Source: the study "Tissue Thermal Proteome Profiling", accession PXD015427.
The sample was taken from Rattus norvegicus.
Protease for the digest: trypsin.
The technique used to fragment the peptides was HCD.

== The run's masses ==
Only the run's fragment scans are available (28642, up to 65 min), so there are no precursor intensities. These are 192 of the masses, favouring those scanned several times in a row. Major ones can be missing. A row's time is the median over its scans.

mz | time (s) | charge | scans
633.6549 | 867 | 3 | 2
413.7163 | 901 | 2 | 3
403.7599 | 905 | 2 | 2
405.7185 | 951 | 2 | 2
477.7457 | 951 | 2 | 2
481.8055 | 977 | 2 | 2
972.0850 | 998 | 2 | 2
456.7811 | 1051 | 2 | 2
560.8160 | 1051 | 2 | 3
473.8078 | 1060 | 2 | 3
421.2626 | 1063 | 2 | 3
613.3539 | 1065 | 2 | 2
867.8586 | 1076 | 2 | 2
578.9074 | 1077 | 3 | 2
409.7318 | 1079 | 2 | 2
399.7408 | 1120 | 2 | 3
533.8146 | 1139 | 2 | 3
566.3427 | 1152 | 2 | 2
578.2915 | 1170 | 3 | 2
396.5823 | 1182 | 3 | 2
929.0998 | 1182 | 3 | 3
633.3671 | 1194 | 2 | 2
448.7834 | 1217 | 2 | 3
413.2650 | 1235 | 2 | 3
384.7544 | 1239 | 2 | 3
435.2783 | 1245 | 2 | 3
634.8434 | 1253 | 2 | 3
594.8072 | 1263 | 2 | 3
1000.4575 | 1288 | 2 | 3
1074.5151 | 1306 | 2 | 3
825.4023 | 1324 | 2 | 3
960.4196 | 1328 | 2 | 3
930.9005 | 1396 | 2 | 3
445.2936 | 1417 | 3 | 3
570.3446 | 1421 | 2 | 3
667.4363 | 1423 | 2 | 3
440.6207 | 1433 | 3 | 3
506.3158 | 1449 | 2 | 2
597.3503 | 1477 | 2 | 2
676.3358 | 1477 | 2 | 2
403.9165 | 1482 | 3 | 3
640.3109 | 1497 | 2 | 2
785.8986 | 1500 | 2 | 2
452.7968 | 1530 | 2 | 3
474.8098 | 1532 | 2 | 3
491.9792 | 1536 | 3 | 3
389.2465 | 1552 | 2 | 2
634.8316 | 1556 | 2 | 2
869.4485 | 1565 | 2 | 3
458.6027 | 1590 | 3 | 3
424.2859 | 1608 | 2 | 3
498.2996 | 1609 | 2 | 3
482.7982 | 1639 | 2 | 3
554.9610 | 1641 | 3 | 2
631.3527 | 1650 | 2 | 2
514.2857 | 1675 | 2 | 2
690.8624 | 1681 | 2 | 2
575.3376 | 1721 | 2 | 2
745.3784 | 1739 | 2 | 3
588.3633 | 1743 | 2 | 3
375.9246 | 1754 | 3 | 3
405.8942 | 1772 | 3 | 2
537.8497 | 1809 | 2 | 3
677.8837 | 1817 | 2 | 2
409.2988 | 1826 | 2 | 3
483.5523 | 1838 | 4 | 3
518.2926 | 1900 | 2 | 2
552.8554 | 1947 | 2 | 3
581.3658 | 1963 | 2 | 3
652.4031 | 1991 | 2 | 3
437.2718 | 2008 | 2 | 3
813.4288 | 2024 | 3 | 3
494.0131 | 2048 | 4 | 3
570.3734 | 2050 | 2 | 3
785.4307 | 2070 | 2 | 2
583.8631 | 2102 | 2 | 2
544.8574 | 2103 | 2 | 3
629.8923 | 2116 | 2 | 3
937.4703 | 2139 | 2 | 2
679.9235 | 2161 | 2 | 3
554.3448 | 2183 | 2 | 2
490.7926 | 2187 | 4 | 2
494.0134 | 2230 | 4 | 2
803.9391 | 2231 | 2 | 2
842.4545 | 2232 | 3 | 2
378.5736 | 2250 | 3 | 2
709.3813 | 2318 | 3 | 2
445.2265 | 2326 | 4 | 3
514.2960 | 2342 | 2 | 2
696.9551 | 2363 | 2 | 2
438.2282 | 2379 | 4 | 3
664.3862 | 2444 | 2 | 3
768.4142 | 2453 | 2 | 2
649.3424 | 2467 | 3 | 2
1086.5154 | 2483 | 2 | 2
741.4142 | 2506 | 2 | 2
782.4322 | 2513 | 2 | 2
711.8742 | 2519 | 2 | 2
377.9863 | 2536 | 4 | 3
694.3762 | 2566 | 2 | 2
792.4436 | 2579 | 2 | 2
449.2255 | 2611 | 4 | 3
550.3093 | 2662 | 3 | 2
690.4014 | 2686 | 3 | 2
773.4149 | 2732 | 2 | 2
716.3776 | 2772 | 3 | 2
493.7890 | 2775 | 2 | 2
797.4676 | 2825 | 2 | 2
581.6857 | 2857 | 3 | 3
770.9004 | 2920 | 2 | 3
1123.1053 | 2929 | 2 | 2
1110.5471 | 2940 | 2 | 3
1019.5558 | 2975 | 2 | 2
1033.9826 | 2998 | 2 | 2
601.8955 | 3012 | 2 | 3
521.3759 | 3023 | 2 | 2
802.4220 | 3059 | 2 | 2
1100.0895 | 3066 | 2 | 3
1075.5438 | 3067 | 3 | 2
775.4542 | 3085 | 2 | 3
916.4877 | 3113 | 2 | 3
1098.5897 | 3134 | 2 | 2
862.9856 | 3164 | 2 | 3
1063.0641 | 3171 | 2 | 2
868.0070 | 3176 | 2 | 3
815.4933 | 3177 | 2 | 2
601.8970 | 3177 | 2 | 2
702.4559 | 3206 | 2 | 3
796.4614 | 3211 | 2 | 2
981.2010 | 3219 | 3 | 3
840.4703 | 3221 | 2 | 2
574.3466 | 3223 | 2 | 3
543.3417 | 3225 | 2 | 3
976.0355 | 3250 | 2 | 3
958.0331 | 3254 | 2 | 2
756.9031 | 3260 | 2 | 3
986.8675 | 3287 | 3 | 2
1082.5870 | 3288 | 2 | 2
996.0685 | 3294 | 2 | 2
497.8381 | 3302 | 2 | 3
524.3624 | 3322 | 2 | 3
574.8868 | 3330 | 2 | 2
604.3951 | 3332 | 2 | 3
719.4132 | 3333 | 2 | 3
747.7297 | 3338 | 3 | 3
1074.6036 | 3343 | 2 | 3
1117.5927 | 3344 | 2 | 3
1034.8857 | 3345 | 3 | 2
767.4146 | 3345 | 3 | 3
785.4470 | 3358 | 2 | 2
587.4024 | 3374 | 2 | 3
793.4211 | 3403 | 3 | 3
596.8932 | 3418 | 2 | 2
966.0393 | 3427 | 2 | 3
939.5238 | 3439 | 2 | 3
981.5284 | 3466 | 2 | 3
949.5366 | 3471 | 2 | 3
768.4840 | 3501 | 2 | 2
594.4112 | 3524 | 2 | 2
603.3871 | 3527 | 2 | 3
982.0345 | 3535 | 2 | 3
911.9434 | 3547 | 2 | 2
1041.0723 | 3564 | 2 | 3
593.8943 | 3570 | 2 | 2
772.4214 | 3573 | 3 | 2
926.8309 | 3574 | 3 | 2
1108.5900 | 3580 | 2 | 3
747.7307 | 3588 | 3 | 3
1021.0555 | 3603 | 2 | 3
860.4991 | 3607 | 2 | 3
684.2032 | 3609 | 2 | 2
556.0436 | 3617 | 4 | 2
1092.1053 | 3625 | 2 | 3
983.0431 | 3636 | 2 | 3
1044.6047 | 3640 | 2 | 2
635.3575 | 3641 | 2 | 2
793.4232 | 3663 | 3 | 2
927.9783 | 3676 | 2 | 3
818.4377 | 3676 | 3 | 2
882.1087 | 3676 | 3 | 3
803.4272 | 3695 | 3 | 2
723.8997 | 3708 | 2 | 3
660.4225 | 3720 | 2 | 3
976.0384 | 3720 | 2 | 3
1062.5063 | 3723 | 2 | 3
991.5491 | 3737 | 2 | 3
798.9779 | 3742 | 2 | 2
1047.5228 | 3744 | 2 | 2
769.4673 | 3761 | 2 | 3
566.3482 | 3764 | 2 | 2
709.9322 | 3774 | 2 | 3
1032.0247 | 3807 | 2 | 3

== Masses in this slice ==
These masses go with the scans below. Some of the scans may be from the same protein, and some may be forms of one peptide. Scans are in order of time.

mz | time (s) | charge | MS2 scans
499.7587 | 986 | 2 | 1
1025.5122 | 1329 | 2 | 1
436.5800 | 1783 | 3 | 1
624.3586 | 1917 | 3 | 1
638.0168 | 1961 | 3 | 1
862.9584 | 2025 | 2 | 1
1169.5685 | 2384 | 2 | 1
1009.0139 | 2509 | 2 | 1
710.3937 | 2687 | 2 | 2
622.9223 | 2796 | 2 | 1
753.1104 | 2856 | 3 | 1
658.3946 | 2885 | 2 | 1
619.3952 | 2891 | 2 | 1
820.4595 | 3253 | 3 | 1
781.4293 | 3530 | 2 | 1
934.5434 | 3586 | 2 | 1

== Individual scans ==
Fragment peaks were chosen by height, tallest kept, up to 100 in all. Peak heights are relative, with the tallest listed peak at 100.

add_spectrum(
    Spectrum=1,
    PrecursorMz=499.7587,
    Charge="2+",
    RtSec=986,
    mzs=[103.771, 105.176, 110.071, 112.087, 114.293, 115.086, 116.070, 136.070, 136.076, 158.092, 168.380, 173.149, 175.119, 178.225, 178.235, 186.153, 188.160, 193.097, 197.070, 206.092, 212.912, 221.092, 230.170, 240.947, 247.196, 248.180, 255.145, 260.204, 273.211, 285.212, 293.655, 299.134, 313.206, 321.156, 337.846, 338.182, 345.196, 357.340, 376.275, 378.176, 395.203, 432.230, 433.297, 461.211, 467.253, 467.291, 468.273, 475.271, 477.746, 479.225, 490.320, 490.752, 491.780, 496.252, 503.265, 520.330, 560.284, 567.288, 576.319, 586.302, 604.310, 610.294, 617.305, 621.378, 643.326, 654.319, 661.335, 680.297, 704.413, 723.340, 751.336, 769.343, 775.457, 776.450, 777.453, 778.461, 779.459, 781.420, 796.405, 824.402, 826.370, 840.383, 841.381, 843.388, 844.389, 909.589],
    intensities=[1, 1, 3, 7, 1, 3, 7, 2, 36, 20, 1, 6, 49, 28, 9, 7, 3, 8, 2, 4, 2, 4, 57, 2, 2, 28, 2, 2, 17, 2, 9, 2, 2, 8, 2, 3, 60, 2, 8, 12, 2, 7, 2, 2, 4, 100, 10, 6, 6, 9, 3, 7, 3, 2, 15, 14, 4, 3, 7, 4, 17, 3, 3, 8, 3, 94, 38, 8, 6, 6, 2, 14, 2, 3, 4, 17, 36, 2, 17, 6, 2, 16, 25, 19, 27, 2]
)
Assigned peaks: {"y6": 654.32, "b1": 345.20, "whole tag": 230.17, "y1": 175.12, "b5": 661.34, "Y immonium": 136.08, "y1-NH3": 158.09, "b4": 604.31, "a6": 796.41, "b3": 503.27, "y3-NH3": 378.18, "y4-NH3": 479.23, "y2-NH3": 321.16, "parent-H2O^2+": 490.75, "b2": 432.23, "R-NH3 immonium": 112.09, "a4": 576.32, "a3": 475.27, "b6": 824.40, "b4-H2O": 586.30, "b5-H2O": 643.33, "y2": 338.18, "y5": 567.29, "y3": 395.20, "y4": 496.25}
Peptide candidates:
#1 (tmt)-N(deam)SATGYR | 0.99
Source protein: Leucyl-cystinyl aminopeptidase (Lnpep, P97629)

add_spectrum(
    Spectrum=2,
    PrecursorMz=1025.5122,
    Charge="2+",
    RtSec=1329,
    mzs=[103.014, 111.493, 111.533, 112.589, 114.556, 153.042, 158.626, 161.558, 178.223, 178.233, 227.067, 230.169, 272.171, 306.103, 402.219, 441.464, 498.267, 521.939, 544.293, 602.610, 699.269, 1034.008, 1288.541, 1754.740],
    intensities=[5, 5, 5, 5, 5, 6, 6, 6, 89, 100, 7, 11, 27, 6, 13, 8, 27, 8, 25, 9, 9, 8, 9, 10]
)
Assigned peaks: {"y4": 498.27, "y2": 272.17, "b4": 544.29, "b2": 402.22, "whole tag": 230.17}
Peptide candidates:
#1 (tmt)-GDAAAGPGAGAGAGAAAEPEPR | 0.60
Source protein: Nucleoredoxin (Nxn, A0A8I6A4C2), if the peptide is right

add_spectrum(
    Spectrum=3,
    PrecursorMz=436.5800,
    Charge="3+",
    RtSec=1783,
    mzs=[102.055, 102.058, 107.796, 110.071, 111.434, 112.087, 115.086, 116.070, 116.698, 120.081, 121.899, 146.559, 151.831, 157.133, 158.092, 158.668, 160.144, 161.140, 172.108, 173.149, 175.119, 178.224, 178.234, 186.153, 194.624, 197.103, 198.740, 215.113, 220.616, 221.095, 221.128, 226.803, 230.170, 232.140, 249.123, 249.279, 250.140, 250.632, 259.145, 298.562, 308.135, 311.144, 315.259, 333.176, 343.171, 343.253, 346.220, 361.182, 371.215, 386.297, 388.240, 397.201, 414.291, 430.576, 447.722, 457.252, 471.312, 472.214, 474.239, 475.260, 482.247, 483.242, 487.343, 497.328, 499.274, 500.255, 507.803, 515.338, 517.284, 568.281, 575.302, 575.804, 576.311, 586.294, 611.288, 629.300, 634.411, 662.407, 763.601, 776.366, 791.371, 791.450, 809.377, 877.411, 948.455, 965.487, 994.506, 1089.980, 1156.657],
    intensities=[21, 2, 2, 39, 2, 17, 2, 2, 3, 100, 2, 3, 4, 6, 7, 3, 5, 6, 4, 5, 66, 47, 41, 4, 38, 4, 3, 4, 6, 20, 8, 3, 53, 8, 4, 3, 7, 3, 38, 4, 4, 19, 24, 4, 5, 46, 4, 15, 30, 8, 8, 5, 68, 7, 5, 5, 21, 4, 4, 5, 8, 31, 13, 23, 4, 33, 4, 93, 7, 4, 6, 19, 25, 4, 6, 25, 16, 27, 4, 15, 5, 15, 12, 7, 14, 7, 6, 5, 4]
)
Assigned peaks: {"F immonium": 120.08, "b3": 515.34, "b2": 414.29, "y1": 175.12, "whole tag": 230.17, "b1": 343.25, "y3^2+": 194.62, "y4^2+": 259.15, "y4-NH3": 500.26, "y8^2+": 483.24, "y3-NH3": 371.22, "b4": 662.41, "y5-NH3": 629.30, "a1": 315.26, "b3-H2O": 497.33, "E immonium": 102.06, "R-NH3 immonium": 112.09, "a4": 634.41, "b5": 791.45, "y6-NH3": 776.37, "y8-NH3": 948.46, "a3": 487.34, "a2": 386.30, "y3": 388.24, "internal TF-CO": 221.13, "y4-H2O^2+": 250.14, "y8": 965.49, "y7-NH3": 877.41, "parent-H2O^3+": 430.58, "y4": 517.28, "y1-NH3": 158.09, "internal EGR": 343.17, "y7^2+": 447.72, "y6^2+": 397.20, "internal TF": 249.12, "internal EEGR": 472.21, "y8-H2O^2+": 474.24, "y4-H2O": 499.27, "y4-NH3^2+": 250.63}
Peptide candidates:
#1 (tmt)-LATFEEGRR | 0.99
Source protein: Cilia- and flagella-associated protein 45 (Cfap45, G3V739)

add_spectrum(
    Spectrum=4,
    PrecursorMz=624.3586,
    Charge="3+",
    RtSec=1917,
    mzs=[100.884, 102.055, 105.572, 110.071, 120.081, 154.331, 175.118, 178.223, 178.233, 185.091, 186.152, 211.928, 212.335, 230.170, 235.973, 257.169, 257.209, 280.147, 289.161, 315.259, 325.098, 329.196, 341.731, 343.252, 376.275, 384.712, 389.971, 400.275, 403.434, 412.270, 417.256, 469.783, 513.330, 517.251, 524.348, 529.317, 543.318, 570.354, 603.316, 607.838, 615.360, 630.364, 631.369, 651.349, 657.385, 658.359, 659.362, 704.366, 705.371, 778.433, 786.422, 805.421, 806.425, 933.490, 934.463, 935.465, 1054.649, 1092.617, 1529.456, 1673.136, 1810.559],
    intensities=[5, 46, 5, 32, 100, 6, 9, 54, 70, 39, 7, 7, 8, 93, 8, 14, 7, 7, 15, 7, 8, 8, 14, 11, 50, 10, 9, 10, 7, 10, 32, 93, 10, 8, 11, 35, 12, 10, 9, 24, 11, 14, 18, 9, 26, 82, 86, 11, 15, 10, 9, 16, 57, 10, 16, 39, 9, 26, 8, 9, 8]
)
Assigned peaks: {"F immonium": 120.08, "whole tag": 230.17, "b6^2+": 469.78, "y1": 376.28, "E immonium": 102.06, "H immonium": 110.07, "y4": 657.39, "b8^2+": 607.84, "y2^2+": 257.17, "b7^2+": 543.32, "b5^2+": 412.27, "y3": 570.35, "y5-H2O^2+": 384.71, "y2": 513.33, "y6": 933.49, "y5": 786.42, "b9^2+": 651.35, "y4^2+": 329.20}
Peptide candidates:
#1 (tmt)-RQPVLDFESGHK(tmt) | 0.99
Source protein: DDB1- and CUL4-associated factor 8 (Dcaf8, Q5U2M6)

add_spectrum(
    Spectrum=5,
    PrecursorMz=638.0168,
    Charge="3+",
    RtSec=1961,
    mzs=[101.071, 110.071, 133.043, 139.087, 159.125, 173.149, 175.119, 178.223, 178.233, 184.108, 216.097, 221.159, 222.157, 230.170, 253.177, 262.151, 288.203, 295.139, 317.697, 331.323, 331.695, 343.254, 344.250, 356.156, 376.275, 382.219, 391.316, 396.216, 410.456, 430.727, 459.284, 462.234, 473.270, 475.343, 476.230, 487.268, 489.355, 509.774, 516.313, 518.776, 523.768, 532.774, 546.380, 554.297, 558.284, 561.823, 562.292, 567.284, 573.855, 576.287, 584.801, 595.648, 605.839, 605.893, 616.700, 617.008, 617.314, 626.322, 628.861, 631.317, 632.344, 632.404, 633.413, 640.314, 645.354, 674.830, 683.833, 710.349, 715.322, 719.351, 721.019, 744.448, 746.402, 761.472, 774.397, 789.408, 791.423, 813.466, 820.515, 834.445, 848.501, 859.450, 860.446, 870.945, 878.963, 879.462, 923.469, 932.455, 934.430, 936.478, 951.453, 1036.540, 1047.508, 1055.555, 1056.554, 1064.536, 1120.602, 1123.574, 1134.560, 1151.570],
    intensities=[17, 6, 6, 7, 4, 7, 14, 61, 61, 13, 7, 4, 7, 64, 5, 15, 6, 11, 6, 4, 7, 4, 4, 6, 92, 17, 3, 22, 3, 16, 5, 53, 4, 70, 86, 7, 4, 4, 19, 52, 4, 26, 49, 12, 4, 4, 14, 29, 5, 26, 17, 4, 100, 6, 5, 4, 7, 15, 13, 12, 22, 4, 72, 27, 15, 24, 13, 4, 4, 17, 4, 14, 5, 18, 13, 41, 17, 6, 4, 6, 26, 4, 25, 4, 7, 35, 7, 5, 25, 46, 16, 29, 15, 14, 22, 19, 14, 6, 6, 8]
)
Assigned peaks: {"y1": 376.28, "b5^2+": 476.23, "y4": 633.41, "y2": 475.34, "whole tag": 230.17, "y3": 546.38, "a6": 1036.54, "b7-H2O^2+": 567.28, "b8^2+": 640.31, "b7^2+": 576.29, "y6": 848.50, "b6^2+": 532.77, "b5-NH3": 934.43, "b9-H2O^2+": 674.83, "parent-NH3^3+": 632.34, "b4^2+": 396.22, "b6": 1064.54, "b2-NH3": 516.31, "y5": 761.47, "Q immonium": 101.07, "b4": 791.42, "b10^2+": 719.35, "b5": 951.45, "b3-NH3": 645.35, "b6-NH3": 1047.51, "y5-NH3": 744.45, "b4-NH3": 774.40, "b9^2+": 683.83, "b8-H2O^2+": 631.32, "b7": 1151.57, "b3^2+": 331.70, "internal SQ": 216.10, "y9-NH3^2+": 617.31, "C(cam) immonium": 133.04, "a7": 1123.57, "b10-H2O^2+": 710.35, "b6-H2O^2+": 523.77}
Peptide candidates:
#1 (tmt)-RFEEC(cam)ISQSAVK(tmt) | 0.99
Source protein: Mitofusin-2 (Mfn2, Q8R500)

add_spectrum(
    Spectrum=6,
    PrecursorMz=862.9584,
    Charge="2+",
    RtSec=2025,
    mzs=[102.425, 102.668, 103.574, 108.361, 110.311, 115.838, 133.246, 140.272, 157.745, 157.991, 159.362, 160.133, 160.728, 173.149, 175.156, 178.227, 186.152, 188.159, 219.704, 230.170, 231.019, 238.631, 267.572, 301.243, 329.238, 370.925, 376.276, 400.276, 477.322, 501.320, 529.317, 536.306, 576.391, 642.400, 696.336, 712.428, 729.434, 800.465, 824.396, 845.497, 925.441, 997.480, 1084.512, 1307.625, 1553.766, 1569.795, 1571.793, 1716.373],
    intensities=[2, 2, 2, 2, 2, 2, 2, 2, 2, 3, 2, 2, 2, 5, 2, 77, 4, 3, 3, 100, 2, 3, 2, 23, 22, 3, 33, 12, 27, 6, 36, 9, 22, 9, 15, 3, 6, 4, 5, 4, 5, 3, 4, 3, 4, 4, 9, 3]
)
Assigned peaks: {"whole tag": 230.17, "b3": 529.32, "y1": 376.28, "a1": 301.24, "b1": 329.24, "y3": 696.34, "b2": 400.28, "y2": 536.31, "b4": 642.40, "b5": 729.43, "a3": 501.32, "y4": 824.40, "y5": 925.44, "b6": 800.47, "y9-H2O": 1307.63}
Peptide candidates:
#1 (tmt)-VAELSATQC(cam)C(cam)K(tmt) | 0.99
Source protein: DDB1- and CUL4-associated factor 8 (Dcaf8, Q5U2M6)

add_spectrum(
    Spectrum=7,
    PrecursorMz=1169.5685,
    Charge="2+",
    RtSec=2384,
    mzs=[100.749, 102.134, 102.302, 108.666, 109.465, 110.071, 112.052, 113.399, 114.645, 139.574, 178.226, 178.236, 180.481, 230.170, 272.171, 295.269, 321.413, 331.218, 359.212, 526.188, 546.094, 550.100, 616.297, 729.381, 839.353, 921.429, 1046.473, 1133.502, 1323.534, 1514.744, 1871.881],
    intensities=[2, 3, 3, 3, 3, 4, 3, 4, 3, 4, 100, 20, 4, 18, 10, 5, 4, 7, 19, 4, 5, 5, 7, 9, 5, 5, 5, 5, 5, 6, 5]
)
Assigned peaks: {"b1": 359.21, "whole tag": 230.17, "y2": 272.17, "b4": 729.38, "b3": 616.30, "a1": 331.22, "y7": 921.43, "y9": 1133.50, "H immonium": 110.07}
Peptide candidates:
#1 (tmt)-EPC(cam)LHPLEPDEVEYEPR | 0.90
Source protein: Leucyl-cystinyl aminopeptidase (Lnpep, P97629)

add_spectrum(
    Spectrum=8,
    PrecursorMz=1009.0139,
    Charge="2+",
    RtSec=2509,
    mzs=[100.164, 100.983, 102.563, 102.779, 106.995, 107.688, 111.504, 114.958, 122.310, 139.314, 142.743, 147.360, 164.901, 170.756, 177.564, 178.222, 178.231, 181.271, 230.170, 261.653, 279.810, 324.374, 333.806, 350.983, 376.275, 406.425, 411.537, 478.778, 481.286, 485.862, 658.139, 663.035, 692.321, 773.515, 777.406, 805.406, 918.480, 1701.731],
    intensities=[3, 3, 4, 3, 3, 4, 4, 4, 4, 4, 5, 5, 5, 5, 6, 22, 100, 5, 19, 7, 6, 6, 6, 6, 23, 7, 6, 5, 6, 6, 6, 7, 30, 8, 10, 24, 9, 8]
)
Assigned peaks: {"b4": 692.32, "b5": 805.41, "y1": 376.28, "whole tag": 230.17, "b6": 918.48}
Peptide candidates:
#1 (tmt)-SSC(cam)QIIQFM(ox)EGDK(tmt) | 0.90
Source protein: DDB1- and CUL4-associated factor 8 (Dcaf8, Q5U2M6)

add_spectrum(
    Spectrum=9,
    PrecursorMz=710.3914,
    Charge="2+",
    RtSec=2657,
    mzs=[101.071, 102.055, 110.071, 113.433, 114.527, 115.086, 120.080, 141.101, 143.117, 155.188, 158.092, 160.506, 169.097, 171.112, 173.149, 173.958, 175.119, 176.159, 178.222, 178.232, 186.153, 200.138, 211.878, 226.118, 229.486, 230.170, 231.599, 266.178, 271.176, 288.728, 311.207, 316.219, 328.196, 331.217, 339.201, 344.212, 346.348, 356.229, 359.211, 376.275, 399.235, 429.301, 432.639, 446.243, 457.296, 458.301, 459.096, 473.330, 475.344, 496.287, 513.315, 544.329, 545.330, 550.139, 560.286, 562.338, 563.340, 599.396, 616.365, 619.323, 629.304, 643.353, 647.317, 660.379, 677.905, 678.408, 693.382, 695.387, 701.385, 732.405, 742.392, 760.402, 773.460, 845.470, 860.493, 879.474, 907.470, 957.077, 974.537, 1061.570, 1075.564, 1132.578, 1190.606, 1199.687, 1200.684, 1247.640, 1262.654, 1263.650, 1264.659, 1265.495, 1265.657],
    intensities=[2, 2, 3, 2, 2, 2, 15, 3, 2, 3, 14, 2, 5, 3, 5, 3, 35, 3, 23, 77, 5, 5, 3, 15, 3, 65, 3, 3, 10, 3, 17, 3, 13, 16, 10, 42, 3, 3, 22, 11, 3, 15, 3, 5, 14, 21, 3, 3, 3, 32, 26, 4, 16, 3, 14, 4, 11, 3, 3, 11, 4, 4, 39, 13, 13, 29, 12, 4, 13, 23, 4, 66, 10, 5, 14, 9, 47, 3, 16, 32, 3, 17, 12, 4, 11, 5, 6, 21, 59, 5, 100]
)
Assigned peaks: {"b5": 760.40, "whole tag": 230.17, "b6": 907.47, "b4": 647.32, "y1": 175.12, "y10": 1061.57, "y5-NH3": 496.29, "y5": 513.32, "a5": 732.41, "b1": 359.21, "b9": 1132.58, "a1": 331.22, "y9": 974.54, "F immonium": 120.08, "internal PAG": 226.12, "y1-NH3": 158.09, "b3": 560.29, "y8": 860.49, "parent-H2O^2+": 701.39, "y6": 660.38, "y3-NH3": 328.20, "a4": 619.32, "y2-NH3": 271.18, "y7": 773.46, "internal PAGI": 339.20, "a6": 879.47, "b2": 446.24, "y6-NH3": 643.35, "b5-H2O": 742.39, "b4-H2O": 629.30, "b8": 1075.56, "y4-NH3": 399.24, "E immonium": 102.06}
Peptide candidates:
#1 (tmt)-ESNSLFPAGIR | 0.99
Source protein: ubiquitinyl hydrolase 1 (Usp24, A0A8I6A2B7)

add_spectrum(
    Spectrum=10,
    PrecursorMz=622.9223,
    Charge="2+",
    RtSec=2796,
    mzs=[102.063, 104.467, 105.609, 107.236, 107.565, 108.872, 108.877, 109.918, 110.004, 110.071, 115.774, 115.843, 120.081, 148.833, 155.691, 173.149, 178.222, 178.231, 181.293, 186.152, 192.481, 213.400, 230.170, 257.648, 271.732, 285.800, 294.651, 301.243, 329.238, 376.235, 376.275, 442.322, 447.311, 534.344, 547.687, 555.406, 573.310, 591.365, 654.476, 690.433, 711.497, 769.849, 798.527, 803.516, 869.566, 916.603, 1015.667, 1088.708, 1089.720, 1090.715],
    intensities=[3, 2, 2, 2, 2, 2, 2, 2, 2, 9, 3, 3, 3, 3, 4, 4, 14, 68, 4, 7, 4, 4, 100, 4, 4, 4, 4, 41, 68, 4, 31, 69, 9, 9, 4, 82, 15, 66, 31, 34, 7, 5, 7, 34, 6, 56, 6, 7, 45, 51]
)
Assigned peaks: {"whole tag": 230.17, "b3": 555.41, "b2": 442.32, "b1": 329.24, "y4": 591.37, "y7": 916.60, "a1": 301.24, "y5": 690.43, "y6": 803.52, "b4": 654.48, "y1": 376.28, "y3": 534.34, "y2": 447.31, "b6": 798.53, "b5": 711.50, "b7": 869.57}
Peptide candidates:
#1 (tmt)-VLLVGSAK(tmt) | 0.99
Source protein: tryptophan--tRNA ligase (Wars2, F1M8H2)

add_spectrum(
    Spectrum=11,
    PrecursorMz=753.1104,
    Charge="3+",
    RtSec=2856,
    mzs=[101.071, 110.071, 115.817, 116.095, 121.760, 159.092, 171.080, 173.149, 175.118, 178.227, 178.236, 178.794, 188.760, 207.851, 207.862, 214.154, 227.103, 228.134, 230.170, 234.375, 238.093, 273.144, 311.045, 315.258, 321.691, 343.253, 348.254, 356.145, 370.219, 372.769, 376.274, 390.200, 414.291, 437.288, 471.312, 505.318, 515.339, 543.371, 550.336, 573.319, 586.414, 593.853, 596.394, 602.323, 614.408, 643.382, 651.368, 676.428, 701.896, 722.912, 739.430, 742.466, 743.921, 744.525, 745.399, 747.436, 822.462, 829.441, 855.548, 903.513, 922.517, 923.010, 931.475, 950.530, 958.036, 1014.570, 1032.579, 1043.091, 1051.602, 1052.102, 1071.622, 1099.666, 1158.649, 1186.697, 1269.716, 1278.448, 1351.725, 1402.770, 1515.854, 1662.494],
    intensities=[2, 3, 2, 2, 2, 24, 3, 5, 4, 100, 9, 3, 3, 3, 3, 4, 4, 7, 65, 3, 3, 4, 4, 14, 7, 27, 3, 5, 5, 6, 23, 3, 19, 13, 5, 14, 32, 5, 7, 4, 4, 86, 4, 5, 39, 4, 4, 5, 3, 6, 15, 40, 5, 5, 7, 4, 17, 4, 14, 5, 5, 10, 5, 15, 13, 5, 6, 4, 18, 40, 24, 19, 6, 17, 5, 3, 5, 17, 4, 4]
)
Assigned peaks: {"y8^2+": 593.85, "whole tag": 230.17, "b5": 742.47, "b4": 614.41, "b3": 515.34, "b1": 343.25, "b8": 1071.62, "y1": 376.27, "y7": 1099.67, "b2": 414.29, "y8": 1186.70, "y12^2+": 822.46, "y10": 1402.77, "a1": 315.26, "b6": 855.55, "y5^2+": 437.29, "y15^2+": 958.04, "y7^2+": 550.34, "internal VQ": 228.13, "y4^2+": 372.77, "b9": 1158.65, "internal PEE": 356.15, "y14^2+": 922.52, "y4": 744.53, "parent-NH3^3+": 747.44, "b4-H2O": 596.39, "internal PE": 227.10, "a4": 586.41, "y11": 1515.85, "y9^2+": 651.37, "y10^2+": 701.90, "Q immonium": 101.07}
Peptide candidates:
#1 (tmt)-LATVQITDSPEEIVRK(tmt) | 0.99
Source protein: tryptophan--tRNA ligase (Wars2, F1M8H2)

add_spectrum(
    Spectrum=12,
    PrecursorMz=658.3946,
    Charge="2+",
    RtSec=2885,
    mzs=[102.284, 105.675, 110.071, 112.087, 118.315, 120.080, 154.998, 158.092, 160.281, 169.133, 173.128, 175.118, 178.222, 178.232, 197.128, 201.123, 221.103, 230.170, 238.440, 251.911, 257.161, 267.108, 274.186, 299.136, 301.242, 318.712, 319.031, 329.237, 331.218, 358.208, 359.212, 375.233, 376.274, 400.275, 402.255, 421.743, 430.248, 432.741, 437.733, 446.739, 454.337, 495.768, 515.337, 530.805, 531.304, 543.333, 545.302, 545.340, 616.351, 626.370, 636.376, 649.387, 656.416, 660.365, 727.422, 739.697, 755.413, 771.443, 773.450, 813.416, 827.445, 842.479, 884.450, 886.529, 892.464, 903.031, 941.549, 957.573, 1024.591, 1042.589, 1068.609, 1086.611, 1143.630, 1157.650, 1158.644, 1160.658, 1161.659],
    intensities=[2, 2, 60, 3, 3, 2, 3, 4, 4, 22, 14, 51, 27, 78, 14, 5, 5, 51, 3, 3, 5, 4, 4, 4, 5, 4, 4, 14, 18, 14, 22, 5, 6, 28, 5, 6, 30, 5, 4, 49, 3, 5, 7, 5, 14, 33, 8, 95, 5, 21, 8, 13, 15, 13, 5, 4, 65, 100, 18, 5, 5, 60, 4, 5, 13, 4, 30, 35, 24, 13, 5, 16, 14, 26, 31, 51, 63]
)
Assigned peaks: {"b5": 771.44, "y5": 545.34, "b6": 842.48, "whole tag": 230.17, "y1": 175.12, "y9": 957.57, "b3": 543.33, "b2": 430.25, "b7": 941.55, "b8-H2O": 1024.59, "b1": 359.21, "y7": 773.45, "a1": 331.22, "b4": 656.42, "y3-NH3": 358.21, "internal VT-CO": 173.13, "b8": 1042.59, "parent-H2O^2+": 649.39, "y6": 660.37, "a3": 515.34, "internal VT": 201.12, "a2": 402.26, "y2-NH3": 257.16, "y8": 886.53, "y3": 375.23, "y1-NH3": 158.09, "y2": 274.19, "R-NH3 immonium": 112.09}
Peptide candidates:
#1 (tmt)-EAILDAVTVR | 0.99
Source protein: Cilia- and flagella-associated protein 45 (Cfap45, G3V739)

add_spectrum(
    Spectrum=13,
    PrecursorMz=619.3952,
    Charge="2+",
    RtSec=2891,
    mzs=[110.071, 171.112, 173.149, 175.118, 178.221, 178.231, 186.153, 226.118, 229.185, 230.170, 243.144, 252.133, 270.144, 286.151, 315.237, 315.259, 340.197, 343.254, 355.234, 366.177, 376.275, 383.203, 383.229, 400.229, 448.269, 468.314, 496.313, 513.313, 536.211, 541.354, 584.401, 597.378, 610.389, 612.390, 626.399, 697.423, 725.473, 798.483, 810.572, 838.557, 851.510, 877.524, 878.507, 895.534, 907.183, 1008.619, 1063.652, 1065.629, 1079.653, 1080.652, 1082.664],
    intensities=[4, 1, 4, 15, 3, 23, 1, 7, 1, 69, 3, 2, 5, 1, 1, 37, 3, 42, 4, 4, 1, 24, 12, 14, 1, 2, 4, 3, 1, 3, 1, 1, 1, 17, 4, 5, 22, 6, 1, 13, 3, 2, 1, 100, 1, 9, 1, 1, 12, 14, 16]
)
Assigned peaks: {"y8": 895.53, "whole tag": 230.17, "b1": 343.25, "a1": 315.26, "y3-NH3": 383.20, "b5": 725.47, "b4": 612.39, "y1": 175.12, "y3": 400.23, "b6": 838.56, "internal PTAI": 383.23, "internal PQ": 226.12, "y7": 798.48, "internal PTA": 270.14, "internal PTAII": 496.31, "y5": 626.40, "y4": 513.31, "b3": 541.35, "internal PTA-H2O": 252.13, "y8-H2O": 877.52, "y8-NH3": 878.51, "parent-H2O^2+": 610.39, "y2-NH3": 286.15, "y8^2+": 448.27}
Peptide candidates:
#1 (tmt)-LPTAIIPQR | 0.99
Source protein: Leucyl-cystinyl aminopeptidase (Lnpep, P97629)

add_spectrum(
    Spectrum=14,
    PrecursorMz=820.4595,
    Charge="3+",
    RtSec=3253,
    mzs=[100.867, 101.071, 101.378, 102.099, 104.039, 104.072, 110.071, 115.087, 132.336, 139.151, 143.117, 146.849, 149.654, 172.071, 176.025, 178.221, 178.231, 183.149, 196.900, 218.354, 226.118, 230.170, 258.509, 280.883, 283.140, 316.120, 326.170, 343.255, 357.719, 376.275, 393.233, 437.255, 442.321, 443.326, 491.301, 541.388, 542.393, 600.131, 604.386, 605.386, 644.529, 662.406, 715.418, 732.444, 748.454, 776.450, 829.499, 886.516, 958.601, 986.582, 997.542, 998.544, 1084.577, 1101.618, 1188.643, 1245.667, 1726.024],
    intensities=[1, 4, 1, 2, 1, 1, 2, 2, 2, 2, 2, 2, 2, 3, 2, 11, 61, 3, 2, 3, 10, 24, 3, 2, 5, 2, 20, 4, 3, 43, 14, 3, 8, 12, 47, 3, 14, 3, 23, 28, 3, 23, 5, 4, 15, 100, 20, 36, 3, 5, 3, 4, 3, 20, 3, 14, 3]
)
Assigned peaks: {"b5": 776.45, "y2": 491.30, "y1": 376.28, "y6": 886.52, "b3": 605.39, "whole tag": 230.17, "y3": 604.39, "b4": 662.41, "b8": 1101.62, "y5": 829.50, "internal PLD": 326.17, "a5": 748.45, "b1": 393.23, "b10": 1245.67, "internal PQ": 226.12, "internal QGP": 283.14, "b7": 986.58, "y4-NH3": 715.42, "y4": 732.44, "Q immonium": 101.07, "y7-NH3 isotope": 998.54, "b8-NH3": 1084.58, "y7-NH3": 997.54, "y4-H2O^2+": 357.72, "internal GN": 172.07, "b9": 1188.64}
Peptide candidates:
#1 (tmt)-YVLGNPLDSGISQGPQIDK(tmt) | 0.99
Source protein: Aldehyde dehydrogenase, cytosolic 1 (Aldh1a7, P13601)

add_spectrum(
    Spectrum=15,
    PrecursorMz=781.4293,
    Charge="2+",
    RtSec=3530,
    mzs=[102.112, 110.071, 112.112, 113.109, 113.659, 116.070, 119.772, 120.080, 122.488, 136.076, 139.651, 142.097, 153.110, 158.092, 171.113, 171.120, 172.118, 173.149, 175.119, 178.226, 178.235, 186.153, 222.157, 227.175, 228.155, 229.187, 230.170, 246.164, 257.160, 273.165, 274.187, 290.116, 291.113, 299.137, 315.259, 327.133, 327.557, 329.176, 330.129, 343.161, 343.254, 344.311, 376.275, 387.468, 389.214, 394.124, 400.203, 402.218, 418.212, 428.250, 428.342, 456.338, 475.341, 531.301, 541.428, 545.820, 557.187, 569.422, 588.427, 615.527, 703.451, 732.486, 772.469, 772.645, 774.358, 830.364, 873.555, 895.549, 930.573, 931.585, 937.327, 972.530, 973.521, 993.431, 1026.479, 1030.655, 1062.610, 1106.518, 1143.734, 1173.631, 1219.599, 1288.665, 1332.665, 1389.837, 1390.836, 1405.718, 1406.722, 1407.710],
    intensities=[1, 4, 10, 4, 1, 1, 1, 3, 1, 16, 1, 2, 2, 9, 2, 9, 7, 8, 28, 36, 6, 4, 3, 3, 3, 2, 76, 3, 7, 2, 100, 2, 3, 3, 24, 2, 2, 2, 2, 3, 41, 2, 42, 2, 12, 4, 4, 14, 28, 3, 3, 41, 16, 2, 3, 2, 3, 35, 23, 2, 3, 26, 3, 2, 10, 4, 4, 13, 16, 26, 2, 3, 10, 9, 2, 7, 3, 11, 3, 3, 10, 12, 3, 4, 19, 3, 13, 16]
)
Assigned peaks: {"y2": 274.19, "whole tag": 230.17, "b2": 456.34, "b1": 343.25, "b3": 569.42, "y1": 175.12, "b4": 732.49, "a1": 315.26, "Y immonium": 136.08, "b5": 895.55, "y3": 389.21, "b8": 1288.67, "y8": 1106.52, "y9": 1219.60, "y7": 993.43, "y1-NH3": 158.09, "y2-NH3": 257.16, "internal YDD": 394.12, "y6": 830.36, "b7": 1173.63, "a3": 541.43, "internal LL": 227.18, "internal YY-CO": 299.14, "a2": 428.34, "internal YYDD": 557.19, "internal YY": 327.13, "internal DDV": 330.13}
Peptide candidates:
#1 (tmt)-LLLYYYDDVR | 0.99
Source protein: Long-chain-fatty-acid--CoA ligase 1 (Acsl1, P18163)

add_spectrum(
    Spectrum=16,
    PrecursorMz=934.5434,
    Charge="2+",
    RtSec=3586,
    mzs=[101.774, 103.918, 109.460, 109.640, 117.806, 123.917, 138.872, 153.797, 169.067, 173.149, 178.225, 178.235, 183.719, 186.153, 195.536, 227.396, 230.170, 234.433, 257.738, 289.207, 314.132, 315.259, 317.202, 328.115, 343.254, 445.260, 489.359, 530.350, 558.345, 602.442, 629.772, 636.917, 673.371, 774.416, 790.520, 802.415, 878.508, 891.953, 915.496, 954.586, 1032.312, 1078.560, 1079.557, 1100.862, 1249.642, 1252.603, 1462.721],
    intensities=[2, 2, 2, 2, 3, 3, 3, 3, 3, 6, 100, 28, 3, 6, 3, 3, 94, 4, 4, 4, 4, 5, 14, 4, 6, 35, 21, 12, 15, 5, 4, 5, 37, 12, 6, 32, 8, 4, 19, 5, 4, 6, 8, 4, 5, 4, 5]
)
Assigned peaks: {"whole tag": 230.17, "b4": 673.37, "b2": 445.26, "b5": 802.42, "y2": 489.36, "b6": 915.50, "b3": 558.35, "b1": 317.20, "a5": 774.42, "a3": 530.35, "y5": 790.52, "b7": 1078.56, "y3": 602.44, "a1": 289.21}
Peptide candidates:
#1 (tmt)-SQIDELYSTIK(tmt)I | 0.99
Source protein: Long-chain-fatty-acid--CoA ligase 1 (Acsl1, P18163)

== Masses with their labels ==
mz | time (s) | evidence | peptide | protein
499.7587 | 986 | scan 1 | (tmt)-N(deam)SATGYR | Lnpep
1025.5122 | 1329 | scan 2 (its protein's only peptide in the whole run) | (tmt)-GDAAAGPGAGAGAGAAAEPEPR (uncertain) | Nxn, if the peptide is right (rests on one peptide)
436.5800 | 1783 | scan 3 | (tmt)-LATFEEGRR | Cfap45
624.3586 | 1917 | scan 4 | (tmt)-RQPVLDFESGHK(tmt) | Dcaf8
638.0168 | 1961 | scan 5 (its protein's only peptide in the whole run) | (tmt)-RFEEC(cam)ISQSAVK(tmt) | Mfn2 (rests on one peptide)
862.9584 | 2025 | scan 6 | (tmt)-VAELSATQC(cam)C(cam)K(tmt) | Dcaf8
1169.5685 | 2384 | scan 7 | (tmt)-EPC(cam)LHPLEPDEVEYEPR | Lnpep
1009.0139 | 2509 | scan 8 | (tmt)-SSC(cam)QIIQFM(ox)EGDK(tmt) | Dcaf8
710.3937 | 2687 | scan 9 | (tmt)-ESNSLFPAGIR | Usp24
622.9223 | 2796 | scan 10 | (tmt)-VLLVGSAK(tmt) | Wars2
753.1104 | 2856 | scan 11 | (tmt)-LATVQITDSPEEIVRK(tmt) | Wars2
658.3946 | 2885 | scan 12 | (tmt)-EAILDAVTVR | Cfap45
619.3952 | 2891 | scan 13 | (tmt)-LPTAIIPQR | Lnpep
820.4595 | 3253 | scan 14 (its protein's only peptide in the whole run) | (tmt)-YVLGNPLDSGISQGPQIDK(tmt) | Aldh1a7 (rests on one peptide)
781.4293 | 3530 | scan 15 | (tmt)-LLLYYYDDVR | Acsl1
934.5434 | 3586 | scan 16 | (tmt)-SQIDELYSTIK(tmt)I | Acsl1

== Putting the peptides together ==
- Scans 1, 7 and 13: 3 peptides of Leucyl-cystinyl aminopeptidase (Lnpep, P97629). These scans cover residues 33-49, 90-96 and 168-176 of its 1025 residues.
- Scans 3 and 12: 2 peptides of Cilia- and flagella-associated protein 45 (Cfap45, G3V739). These scans cover residues 178-187 and 536-544 of its 593 residues.
- Scans 4, 6 and 8: 3 peptides of DDB1- and CUL4-associated factor 8 (Dcaf8, Q5U2M6). These scans cover residues 219-230, 258-268 and 459-471 of its 591 residues.
- Scans 10 and 11: 2 peptides of tryptophan--tRNA ligase (Wars2, F1M8H2). These scans cover residues 244-259 and 343-350 of its 369 residues.
- Scans 15 and 16: 2 peptides of Long-chain-fatty-acid--CoA ligase 1 (Acsl1, P18163). These scans cover residues 82-91 and 688-699 of its 699 residues.